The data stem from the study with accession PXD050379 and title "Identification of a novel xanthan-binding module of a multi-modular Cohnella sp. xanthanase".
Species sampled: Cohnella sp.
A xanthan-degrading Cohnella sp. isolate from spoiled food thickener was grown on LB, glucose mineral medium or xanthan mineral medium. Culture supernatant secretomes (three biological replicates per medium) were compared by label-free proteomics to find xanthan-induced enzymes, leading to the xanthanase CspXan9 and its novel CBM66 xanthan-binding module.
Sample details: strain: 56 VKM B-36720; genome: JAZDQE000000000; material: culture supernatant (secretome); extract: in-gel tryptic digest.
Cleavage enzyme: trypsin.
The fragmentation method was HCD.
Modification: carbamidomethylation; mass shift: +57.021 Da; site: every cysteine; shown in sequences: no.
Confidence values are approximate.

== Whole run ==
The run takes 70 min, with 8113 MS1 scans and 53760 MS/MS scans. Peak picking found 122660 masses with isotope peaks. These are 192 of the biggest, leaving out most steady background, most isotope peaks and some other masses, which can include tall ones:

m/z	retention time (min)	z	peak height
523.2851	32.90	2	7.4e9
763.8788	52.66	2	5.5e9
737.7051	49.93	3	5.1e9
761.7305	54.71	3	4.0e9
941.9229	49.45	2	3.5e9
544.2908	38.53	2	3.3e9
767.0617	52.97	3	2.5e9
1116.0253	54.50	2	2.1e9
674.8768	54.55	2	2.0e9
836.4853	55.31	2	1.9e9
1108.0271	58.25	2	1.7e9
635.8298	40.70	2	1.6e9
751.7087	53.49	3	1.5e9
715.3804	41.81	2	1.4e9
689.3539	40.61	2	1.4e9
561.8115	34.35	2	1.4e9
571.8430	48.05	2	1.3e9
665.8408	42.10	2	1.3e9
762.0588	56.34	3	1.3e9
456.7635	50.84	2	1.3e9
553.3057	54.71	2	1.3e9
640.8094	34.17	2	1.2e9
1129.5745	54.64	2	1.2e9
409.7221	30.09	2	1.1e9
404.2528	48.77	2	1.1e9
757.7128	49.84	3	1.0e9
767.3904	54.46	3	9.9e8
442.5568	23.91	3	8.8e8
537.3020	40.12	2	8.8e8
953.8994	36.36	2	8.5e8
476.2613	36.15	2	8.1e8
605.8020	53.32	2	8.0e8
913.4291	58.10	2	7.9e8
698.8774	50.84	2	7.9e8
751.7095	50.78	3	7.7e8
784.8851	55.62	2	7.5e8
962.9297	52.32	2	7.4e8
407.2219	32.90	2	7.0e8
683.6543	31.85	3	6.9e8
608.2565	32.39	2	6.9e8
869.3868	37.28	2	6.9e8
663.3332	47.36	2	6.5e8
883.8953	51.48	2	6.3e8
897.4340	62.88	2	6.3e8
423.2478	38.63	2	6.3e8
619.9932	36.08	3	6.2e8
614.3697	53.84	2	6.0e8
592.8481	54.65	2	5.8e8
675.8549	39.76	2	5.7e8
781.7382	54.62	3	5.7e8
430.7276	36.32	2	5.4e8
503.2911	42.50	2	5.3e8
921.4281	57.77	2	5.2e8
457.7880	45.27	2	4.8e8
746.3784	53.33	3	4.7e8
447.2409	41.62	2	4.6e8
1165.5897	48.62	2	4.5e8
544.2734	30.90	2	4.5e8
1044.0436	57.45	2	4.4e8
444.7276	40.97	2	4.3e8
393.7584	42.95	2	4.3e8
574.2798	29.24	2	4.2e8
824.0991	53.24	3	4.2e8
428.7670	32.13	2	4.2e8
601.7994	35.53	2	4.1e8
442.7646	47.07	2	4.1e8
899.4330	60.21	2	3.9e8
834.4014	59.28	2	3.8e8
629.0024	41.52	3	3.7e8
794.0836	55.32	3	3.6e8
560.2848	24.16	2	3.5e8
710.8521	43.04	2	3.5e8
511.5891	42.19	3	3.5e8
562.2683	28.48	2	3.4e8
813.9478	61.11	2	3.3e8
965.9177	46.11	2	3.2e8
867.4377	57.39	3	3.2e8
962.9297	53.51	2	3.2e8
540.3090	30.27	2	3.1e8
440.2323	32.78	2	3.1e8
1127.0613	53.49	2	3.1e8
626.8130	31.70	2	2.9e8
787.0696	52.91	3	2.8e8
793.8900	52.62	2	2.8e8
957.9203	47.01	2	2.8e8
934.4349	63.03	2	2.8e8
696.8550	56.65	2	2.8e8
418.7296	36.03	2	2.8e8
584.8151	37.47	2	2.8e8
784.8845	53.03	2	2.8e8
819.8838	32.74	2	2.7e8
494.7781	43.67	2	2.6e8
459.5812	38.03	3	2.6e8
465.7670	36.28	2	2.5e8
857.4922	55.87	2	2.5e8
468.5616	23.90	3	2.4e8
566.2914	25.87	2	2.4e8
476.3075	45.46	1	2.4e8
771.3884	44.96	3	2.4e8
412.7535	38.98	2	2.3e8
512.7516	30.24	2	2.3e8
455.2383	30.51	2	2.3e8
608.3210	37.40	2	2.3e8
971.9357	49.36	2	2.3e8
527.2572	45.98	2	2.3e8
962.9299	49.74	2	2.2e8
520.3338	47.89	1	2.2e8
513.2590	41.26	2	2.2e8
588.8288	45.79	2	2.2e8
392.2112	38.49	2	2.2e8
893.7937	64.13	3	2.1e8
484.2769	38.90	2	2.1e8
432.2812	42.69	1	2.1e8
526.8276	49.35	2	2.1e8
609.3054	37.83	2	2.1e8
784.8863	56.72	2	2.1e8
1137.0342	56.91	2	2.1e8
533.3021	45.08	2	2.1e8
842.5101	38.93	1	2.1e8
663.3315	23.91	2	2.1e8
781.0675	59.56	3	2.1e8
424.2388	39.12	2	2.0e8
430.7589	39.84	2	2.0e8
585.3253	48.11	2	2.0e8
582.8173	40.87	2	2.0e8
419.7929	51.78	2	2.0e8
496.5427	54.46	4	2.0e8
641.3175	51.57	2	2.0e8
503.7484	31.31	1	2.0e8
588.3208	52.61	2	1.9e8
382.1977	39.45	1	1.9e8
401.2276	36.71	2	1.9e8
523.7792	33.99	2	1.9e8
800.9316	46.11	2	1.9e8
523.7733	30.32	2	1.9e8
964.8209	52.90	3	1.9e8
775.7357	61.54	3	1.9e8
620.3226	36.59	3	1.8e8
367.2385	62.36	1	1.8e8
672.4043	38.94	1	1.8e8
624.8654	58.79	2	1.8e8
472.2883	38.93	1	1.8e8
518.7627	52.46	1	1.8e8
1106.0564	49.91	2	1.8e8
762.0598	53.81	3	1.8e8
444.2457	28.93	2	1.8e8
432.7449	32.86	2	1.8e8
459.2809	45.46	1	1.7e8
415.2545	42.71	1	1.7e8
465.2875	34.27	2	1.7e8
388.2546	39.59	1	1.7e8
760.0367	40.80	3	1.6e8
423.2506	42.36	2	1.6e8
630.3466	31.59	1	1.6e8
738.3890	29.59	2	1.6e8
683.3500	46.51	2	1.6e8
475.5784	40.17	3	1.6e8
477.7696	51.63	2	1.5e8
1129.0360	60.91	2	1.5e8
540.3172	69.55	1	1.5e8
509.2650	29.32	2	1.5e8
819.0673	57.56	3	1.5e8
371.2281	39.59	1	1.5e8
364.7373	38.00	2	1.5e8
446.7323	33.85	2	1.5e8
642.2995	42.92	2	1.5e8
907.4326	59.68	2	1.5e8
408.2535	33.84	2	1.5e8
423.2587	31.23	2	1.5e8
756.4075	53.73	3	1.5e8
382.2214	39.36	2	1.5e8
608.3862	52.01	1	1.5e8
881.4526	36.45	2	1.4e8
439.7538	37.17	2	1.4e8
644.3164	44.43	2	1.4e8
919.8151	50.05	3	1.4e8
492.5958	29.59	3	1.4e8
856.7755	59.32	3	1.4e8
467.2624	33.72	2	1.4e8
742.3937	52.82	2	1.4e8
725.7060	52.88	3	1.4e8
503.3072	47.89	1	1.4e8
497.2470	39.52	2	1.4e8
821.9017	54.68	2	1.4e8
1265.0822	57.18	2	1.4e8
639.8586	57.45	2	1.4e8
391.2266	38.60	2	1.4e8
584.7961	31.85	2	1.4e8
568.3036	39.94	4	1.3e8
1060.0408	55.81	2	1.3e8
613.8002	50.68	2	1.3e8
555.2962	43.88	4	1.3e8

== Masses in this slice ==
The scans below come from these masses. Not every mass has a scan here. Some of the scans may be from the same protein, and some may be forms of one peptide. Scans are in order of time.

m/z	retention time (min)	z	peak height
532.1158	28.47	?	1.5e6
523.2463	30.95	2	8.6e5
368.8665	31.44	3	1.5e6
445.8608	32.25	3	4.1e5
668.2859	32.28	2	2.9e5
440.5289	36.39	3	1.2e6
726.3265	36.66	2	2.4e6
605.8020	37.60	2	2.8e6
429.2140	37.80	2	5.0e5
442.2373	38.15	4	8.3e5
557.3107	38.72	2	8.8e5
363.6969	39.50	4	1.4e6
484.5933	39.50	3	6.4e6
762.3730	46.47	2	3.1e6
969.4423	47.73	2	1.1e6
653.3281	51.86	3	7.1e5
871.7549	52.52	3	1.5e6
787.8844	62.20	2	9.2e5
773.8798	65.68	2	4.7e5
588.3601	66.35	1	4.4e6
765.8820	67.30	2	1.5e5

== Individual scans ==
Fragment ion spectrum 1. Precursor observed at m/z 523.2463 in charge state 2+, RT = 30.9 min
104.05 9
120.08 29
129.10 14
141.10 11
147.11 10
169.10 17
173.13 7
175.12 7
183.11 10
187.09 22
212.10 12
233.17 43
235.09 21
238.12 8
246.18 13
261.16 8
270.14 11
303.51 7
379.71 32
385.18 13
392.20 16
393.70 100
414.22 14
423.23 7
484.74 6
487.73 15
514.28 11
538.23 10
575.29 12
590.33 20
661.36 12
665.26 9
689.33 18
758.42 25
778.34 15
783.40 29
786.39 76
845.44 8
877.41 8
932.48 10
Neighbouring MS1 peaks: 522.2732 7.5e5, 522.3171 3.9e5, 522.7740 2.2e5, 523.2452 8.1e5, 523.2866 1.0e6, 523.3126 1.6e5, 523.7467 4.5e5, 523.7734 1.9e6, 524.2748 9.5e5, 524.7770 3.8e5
Likeliest peptide: MMPNNPDVK (90%)
From: Chaperone protein HtpG (htpG, A0ABT6TJ15, Cohnella hashimotonis)
Annotation: 783.40 y7, 235.09 a2, 392.20 y7(2+), 129.10 y1-18, 246.18 y2, 147.11 y1, 104.05 imm. M
Probable second peptide in the scan: LSSPATLNSR, charge 2, m/z 523.29; its peaks: 175.12 y1, 590.33 y5, 661.36 y6, 758.42 y7, 845.44 y8, 932.48 y9

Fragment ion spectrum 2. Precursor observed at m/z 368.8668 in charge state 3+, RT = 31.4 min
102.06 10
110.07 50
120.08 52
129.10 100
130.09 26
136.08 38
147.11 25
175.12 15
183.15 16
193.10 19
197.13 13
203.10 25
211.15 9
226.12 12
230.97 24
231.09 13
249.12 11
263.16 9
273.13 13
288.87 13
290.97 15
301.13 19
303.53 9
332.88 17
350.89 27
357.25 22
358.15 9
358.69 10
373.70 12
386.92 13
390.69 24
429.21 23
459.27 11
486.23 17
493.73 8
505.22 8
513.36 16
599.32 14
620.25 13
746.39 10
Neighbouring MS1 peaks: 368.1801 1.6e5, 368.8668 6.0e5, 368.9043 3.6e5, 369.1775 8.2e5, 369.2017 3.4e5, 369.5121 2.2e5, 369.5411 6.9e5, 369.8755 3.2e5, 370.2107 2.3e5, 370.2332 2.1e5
Likeliest peptide: HYGFDKPLK (99%)
From: Chaperone protein HtpG (htpG, A0ABT6TJ15, Cohnella hashimotonis)
Annotation: 129.10 y1-18, 120.08 imm. F, 110.07 imm. H, 136.08 imm. Y, 130.09 y1-17, 147.11 y1, 357.25 y3, 301.13 b2, 273.13 a2, 620.25 b5, 358.15 b3, 505.22 b4

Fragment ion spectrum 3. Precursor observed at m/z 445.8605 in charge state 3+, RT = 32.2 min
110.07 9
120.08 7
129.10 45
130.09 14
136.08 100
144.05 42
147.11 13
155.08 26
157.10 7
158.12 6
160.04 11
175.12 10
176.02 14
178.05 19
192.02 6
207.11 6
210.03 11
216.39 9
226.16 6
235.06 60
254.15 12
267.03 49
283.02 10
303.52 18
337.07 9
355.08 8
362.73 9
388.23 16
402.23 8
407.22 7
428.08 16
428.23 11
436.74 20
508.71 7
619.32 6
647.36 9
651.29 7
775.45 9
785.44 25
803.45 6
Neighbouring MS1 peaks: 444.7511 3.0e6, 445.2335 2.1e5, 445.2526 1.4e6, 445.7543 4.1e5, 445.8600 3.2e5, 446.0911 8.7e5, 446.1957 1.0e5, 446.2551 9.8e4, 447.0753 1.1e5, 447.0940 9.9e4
Likeliest peptide: YGVYSDYGM[Oxidation]HK (90%)
From: Chaperone protein HtpG (htpG, A0ABT6TJ15, Cohnella hashimotonis)
Annotation: 136.08 imm. Y, 129.10 y1-18, 130.09 y1-17, 147.11 y1, 110.07 imm. H, 508.71 y8(2+), 651.29 y5

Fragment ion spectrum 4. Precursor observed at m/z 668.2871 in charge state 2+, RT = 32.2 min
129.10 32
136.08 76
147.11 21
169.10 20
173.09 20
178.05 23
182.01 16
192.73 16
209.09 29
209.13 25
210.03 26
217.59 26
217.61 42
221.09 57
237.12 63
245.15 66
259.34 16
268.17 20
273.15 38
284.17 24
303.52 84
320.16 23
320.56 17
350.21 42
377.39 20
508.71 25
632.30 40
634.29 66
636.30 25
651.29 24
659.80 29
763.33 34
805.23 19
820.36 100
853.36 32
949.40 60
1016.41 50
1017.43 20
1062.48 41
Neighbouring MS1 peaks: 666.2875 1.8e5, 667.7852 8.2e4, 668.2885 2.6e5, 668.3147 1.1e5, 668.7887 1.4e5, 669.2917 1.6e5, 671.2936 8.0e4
Same neutral mass as scan 3, at another charge and at about the same time. Recurring here: that scan's y1, y5 and y8(2+).
Likeliest peptide: YGVYSDYGM[Oxidation]HK (99%)
From: Chaperone protein HtpG (htpG, A0ABT6TJ15, Cohnella hashimotonis)
Annotation: 136.08 imm. Y, 221.09 b2, 1016.41 y8, 853.36 y7, 129.10 y1-18, 508.71 y8(2+), 651.29 y5, 284.17 y2, 320.16 b3, 147.11 y1

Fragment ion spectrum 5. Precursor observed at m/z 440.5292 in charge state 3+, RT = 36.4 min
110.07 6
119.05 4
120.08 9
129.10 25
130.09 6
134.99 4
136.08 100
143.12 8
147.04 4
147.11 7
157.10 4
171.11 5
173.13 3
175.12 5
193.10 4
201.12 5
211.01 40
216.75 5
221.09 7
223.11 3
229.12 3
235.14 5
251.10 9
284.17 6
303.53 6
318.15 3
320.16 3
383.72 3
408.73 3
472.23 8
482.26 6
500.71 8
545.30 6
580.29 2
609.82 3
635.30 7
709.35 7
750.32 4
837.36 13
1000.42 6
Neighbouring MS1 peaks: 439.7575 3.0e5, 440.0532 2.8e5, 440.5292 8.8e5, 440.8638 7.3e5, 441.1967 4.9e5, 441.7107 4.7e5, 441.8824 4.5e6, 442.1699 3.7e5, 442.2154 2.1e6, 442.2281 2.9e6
Against scan 4, this peptide measures about 15.99 Da lighter. The peaks in common include that scan's b2, b3, y1 and y2. Shifted by that mass, divided by the ion's charge: that scan's y5 to 635.30, y7 to 837.36, y8 to 1000.42, y8(2+) to 500.71.
Likeliest peptide: YGVYSDYGMHK (99%)
From: Chaperone protein HtpG (htpG, A0ABT6TJ15, Cohnella hashimotonis)
Annotation: 136.08 imm. Y, 129.10 y1-18, 837.36 y7, 251.10 internal YS, 472.23 y4, 500.71 y8(2+), 221.09 b2, 635.30 y5, 147.11 y1, 1000.42 y8, 130.09 y1-17, 110.07 imm. H, 284.17 y2, 157.10 internal GV, 750.32 y6, 193.10 a2, 320.16 b3, 223.11 internal YS-28, 318.15 y5(2+)

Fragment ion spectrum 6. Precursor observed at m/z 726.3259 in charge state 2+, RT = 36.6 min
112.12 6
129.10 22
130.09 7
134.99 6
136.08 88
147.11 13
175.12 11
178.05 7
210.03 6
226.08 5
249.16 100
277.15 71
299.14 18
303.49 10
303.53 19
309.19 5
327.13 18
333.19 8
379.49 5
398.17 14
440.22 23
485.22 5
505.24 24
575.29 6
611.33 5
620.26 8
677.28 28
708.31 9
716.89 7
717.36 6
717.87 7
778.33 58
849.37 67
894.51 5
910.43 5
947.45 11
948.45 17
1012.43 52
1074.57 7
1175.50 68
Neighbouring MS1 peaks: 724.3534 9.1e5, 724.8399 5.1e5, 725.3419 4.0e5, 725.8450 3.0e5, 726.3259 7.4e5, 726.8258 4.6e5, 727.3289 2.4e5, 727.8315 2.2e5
Likeliest peptide: YIYYATGDSNER (99%)
From: Chaperone protein HtpG (htpG, A0ABT6TJ15, Cohnella hashimotonis)
Annotation: 249.16 a2, 136.08 imm. Y, 277.15 b2, 1175.50 y10, 849.37 y8, 778.33 y7, 1012.43 y9, 677.28 y6, 505.24 y4, 440.22 b3, 299.14 internal YY-28, 327.13 internal YY, 398.17 internal YYA, 175.12 y1, 620.26 y5

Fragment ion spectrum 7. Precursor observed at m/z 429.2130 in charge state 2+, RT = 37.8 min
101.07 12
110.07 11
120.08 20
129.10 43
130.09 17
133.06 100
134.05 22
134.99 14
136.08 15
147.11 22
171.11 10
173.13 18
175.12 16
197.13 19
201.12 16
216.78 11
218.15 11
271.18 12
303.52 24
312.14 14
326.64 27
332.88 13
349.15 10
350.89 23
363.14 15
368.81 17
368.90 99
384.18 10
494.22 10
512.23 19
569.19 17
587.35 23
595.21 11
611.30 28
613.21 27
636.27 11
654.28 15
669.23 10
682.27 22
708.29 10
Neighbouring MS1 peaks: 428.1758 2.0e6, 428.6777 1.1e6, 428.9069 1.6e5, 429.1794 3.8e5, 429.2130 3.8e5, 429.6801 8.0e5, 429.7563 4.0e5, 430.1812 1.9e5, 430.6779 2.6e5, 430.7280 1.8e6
Likeliest peptide: AHMTAVLD (70%)
From: Bacillithiol system redox-active protein YtxJ (ytxJ, A0ABT6TU67, Cohnella hashimotonis), if the peptide is right
Annotation: 611.30 b6, 134.05 y1, 512.23 b5, 110.07 imm. H, 494.22 b5-18

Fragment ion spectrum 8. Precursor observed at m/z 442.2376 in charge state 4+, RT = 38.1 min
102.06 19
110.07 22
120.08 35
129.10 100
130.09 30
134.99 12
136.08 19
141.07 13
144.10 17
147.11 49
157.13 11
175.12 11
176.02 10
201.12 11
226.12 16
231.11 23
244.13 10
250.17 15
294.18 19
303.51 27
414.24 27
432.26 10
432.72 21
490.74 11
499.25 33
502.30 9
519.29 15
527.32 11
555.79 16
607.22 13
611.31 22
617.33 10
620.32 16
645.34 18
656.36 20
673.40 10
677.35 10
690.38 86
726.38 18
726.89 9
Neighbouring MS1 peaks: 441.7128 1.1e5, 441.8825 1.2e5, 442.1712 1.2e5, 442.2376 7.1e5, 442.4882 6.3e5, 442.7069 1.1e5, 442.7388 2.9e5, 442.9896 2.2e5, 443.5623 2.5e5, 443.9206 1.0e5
Likeliest peptide: ADKVLEINTHHDVFK (99%)
From: Chaperone protein HtpG (htpG, A0ABT6TJ15, Cohnella hashimotonis)
Annotation: 129.10 y1-18, 147.11 y1, 120.08 imm. F, 499.25 y8(2+), 130.09 y1-17, 414.24 b4, 110.07 imm. H, 611.31 y10-18(2+), 656.36 b6, 294.18 y2, 102.06 imm. E, 645.34 y5, 726.38 y12(2+), 555.79 y9(2+), 620.32 y10(2+), 527.32 b5, 490.74 y8-17(2+), 244.13 internal DK

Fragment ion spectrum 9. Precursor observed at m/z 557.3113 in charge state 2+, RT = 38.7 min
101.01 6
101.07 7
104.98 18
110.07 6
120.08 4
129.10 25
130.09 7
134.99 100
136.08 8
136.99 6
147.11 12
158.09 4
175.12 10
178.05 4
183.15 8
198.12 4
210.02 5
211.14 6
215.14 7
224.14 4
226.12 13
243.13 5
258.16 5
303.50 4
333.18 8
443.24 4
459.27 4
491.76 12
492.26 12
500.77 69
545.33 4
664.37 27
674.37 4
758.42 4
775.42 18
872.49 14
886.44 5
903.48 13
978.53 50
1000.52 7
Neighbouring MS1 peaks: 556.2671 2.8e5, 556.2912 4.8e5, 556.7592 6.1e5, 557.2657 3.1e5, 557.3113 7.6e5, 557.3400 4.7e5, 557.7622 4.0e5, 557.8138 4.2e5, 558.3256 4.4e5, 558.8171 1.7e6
Likeliest peptide: LPQTELVADK (99%)
From: Chaperone protein HtpG (htpG, A0ABT6TJ15, Cohnella hashimotonis)
Annotation: 500.77 y9(2+), 664.37 b6-18, 129.10 y1-18, 775.42 y7, 226.12 internal PQ, 903.48 y8, 492.26 y9-17(2+), 147.11 y1, 491.76 y9-18(2+), 183.15 a2, 333.18 y3, 130.09 y1-17, 101.07 imm. Q, 215.14 internal EL-28, 1000.52 y9, 211.14 b2, 886.44 y8-17, 243.13 internal EL, 443.24 y8-18(2+), 198.12 internal PQ-28, 674.37 y6, 545.33 y5

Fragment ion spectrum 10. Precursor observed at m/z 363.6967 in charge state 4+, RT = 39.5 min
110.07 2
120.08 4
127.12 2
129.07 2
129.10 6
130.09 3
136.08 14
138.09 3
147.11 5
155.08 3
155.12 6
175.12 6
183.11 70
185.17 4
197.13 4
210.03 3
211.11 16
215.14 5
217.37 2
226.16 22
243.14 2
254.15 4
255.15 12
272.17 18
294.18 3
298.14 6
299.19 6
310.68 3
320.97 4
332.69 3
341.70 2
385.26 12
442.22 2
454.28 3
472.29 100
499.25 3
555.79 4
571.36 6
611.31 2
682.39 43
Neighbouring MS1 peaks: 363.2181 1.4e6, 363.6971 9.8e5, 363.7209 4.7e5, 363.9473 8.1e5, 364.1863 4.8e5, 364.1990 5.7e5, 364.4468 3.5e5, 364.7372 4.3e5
Against scan 8, this peptide measures about 314.16 Da lighter. The peaks in common include that scan's y1, y2, y8(2+) and y9(2+).
Likeliest peptide: VLEINTHHDVFK (90%)
From: Chaperone protein HtpG (htpG, A0ABT6TJ15, Cohnella hashimotonis)
Annotation: 129.10 y1-18, 147.11 y1, 555.79 y9(2+), 197.13 y3(2+), 120.08 imm. F, 185.17 a2, 499.25 y8(2+), 294.18 y2, 130.09 y1-17, 110.07 imm. H, 442.22 y7(2+), 611.31 y10-18(2+)

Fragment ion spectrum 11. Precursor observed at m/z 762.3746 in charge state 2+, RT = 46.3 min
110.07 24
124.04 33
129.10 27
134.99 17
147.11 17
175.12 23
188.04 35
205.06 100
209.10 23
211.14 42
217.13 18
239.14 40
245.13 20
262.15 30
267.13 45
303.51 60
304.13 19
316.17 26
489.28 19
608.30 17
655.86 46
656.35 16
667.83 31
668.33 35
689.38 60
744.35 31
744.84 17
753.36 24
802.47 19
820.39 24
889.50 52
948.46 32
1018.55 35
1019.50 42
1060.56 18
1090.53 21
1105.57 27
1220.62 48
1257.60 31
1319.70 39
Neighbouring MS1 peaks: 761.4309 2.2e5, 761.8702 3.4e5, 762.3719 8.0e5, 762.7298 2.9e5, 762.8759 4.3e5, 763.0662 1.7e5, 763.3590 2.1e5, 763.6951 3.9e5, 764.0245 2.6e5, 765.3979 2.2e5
Likeliest peptide: GM[Oxidation]VDSESLSLNISR (99%)
From: Chaperone protein HtpG (htpG, A0ABT6TJ15, Cohnella hashimotonis)
Annotation: 205.06 b2, 889.50 y8, 1220.62 y11, 1018.55 y9, 262.15 y2, 1105.57 y10, 753.36 precursor-18(2+), 175.12 y1, 245.13 y2-17, 489.28 y4, 802.47 y7, 304.13 b3

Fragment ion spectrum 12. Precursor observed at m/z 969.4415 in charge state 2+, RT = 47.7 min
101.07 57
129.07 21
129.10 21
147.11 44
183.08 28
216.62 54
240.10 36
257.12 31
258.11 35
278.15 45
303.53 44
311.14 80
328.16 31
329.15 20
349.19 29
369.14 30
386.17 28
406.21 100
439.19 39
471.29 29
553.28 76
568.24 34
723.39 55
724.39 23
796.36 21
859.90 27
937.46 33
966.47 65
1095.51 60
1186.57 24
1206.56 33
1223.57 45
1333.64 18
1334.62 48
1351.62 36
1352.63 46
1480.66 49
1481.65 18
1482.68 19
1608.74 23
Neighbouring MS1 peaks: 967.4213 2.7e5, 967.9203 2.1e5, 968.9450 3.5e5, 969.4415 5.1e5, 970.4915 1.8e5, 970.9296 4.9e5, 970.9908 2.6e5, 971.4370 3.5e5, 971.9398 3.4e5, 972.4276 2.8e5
Likeliest peptide: EAQQEQQENEGLFGAMK at M+1 (99%)
From: Chaperone protein HtpG (htpG, A0ABT6TJ15, Cohnella hashimotonis)
Annotation: 406.21 y4, 311.14 b3-18, 553.28 y5, 966.47 y9, 1095.51 y10, 101.07 imm. Q, 723.39 y7, 1480.66 y13, 1334.62 y12-17, 1352.63 y12 13C, 1223.57 y11, 278.15 y2, 147.11 y1, 439.19 b4-18, 240.10 internal QE-18, 1351.62 y12, 258.11 internal QE, 568.24 b5-18, 257.12 internal QQ, 328.16 internal AQQ, 349.19 y3, 386.17 internal QQE, 183.08 b2-18, 859.90 y15-18(2+), 1608.74 y14, 796.36 y14-17(2+), 129.07 internal GA, 129.10 y1-18, 329.15 b3, 1333.64 y12-18

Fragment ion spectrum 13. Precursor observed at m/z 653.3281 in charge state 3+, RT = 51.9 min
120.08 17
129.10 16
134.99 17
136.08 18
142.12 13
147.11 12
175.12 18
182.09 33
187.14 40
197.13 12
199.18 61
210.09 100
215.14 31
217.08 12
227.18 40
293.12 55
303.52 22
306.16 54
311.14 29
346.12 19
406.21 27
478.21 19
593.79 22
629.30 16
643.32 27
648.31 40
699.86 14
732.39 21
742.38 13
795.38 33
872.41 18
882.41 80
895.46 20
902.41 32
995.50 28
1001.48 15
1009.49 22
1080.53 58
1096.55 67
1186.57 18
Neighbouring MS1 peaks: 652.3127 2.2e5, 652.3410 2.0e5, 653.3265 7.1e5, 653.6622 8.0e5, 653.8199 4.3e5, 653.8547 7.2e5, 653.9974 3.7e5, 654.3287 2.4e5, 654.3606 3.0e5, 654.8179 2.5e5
Likeliest peptide: LTTDEIVNAVCLHTSER (99%)
From: DUF2653 family protein (KB449_11470, A0ABT6TFG9, Cohnella hashimotonis)
Annotation: 187.14 a2, 902.41 y7, 215.14 b2, 643.32 y11(2+), 593.79 y10(2+), 346.12 internal TDE, 1186.57 y10, 872.41 y15(2+), 175.12 y1, 629.30 y5, 1001.48 y8, 699.86 y12(2+), 742.38 y6, 197.13 b2-18

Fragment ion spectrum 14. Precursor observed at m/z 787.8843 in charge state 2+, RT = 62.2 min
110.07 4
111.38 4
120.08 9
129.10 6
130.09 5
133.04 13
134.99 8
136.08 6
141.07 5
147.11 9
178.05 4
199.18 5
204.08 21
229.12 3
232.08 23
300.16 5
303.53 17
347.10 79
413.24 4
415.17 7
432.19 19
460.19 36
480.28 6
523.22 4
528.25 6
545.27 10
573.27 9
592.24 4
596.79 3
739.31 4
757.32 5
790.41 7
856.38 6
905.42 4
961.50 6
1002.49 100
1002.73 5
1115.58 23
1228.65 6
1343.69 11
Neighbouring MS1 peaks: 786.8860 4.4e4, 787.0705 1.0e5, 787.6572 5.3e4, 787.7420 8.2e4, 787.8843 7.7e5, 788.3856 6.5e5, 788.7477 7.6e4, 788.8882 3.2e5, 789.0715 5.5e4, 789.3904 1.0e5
Likeliest peptide: CADLLPDYFSFVK (99%)
From: Chaperone protein HtpG (htpG, A0ABT6TJ15, Cohnella hashimotonis)
Annotation: 1002.49 y8, 347.10 b3, 460.19 b4, 232.08 b2, 1115.58 y9, 204.08 a2, 432.19 a4, 133.04 a1, 1343.69 y11, 147.11 y1, 573.27 b5, 120.08 imm. F, 790.41 y6, 480.28 y4, 136.08 imm. Y, 129.10 y1-18, 757.32 internal PDYFSF, 300.16 internal ADL, 130.09 y1-17, 413.24 internal ADLL, 523.22 internal PDYF, 229.12 internal DL

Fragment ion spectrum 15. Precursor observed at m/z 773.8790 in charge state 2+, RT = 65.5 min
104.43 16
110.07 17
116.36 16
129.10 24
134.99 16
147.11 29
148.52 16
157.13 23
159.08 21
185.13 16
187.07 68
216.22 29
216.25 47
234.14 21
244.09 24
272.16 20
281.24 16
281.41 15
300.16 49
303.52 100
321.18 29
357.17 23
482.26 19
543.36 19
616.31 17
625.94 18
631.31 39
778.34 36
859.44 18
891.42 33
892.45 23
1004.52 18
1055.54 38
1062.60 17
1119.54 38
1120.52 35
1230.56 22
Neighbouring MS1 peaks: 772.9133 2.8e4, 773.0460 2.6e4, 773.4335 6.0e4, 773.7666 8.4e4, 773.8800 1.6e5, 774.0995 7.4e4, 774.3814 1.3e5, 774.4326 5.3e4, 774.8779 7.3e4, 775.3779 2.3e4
Likeliest peptide: DALQDLLM[Oxidation]FYSSK (99%)
From: Chaperone protein HtpG (htpG, A0ABT6TJ15, Cohnella hashimotonis)
Annotation: 187.07 b2, 300.16 b3, 631.31 y5, 1055.54 y9-64, 1119.54 y9, 778.34 y6, 891.42 y7, 147.11 y1, 321.18 y3, 244.09 internal QD, 129.10 y1-18, 157.13 internal AL-28, 1230.56 y10-17, 234.14 y2, 159.08 a2, 272.16 a3, 1004.52 y8, 185.13 internal AL

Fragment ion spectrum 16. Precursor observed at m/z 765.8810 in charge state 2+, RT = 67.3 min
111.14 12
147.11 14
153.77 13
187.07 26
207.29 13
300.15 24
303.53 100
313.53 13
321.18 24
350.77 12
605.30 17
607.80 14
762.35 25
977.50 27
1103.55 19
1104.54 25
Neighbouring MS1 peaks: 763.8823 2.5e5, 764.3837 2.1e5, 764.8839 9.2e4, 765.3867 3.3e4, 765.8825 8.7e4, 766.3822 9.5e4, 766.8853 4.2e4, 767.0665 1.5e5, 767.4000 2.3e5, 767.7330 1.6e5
Compared with scan 15, this peptide measures about 16.00 Da lighter. Shared peaks include that scan's b2, b3, y1 and y3. Moved by the same mass: scan 15's y6 to 762.35, y9 to 1103.55.
Likeliest peptide: DALQDLLMFYSSK (99%)
From: Chaperone protein HtpG (htpG, A0ABT6TJ15, Cohnella hashimotonis)
Annotation: 187.07 b2, 1104.54 y9 13C, 762.35 y6, 321.18 y3, 300.15 b3, 1103.55 y9, 607.80 y10-17(2+), 147.11 y1

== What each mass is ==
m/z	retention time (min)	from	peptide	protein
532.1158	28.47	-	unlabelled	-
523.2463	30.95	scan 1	MMPNNPDVK	htpG
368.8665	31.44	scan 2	HYGFDKPLK	htpG
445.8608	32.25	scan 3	YGVYSDYGM[Oxidation]HK	htpG
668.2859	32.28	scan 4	YGVYSDYGM[Oxidation]HK	htpG
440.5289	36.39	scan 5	YGVYSDYGMHK	htpG
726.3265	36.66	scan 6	YIYYATGDSNER	htpG
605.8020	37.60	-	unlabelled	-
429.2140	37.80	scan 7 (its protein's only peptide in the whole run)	AHMTAVLD (uncertain)	ytxJ, if the peptide is right (rests on one peptide)
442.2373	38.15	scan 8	ADKVLEINTHHDVFK	htpG
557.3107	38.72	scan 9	LPQTELVADK	htpG
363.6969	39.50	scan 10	VLEINTHHDVFK	htpG
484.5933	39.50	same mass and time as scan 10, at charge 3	VLEINTHHDVFK	htpG
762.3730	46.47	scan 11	GM[Oxidation]VDSESLSLNISR	htpG
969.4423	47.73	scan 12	EAQQEQQENEGLFGAMK at M+1	htpG
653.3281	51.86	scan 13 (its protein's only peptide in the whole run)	LTTDEIVNAVCLHTSER	DUF2653 family protein (A0ABT6TFG9) (rests on one peptide)
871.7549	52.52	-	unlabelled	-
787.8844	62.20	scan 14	CADLLPDYFSFVK	htpG
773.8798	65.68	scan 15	DALQDLLM[Oxidation]FYSSK	htpG
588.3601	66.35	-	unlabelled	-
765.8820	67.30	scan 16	DALQDLLMFYSSK	htpG

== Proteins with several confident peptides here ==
- Scans 1, 2, 3, 4, 5, 6, 8, 9, 10, 11, 12, 14, 15 and 16: 11 peptides of Chaperone protein HtpG (htpG, A0ABT6TJ15, Cohnella hashimotonis). These scans cover residues 259-267, 315-341, 389-412, 432-443, 447-456, 501-517 and 556-579 of its 626 residues.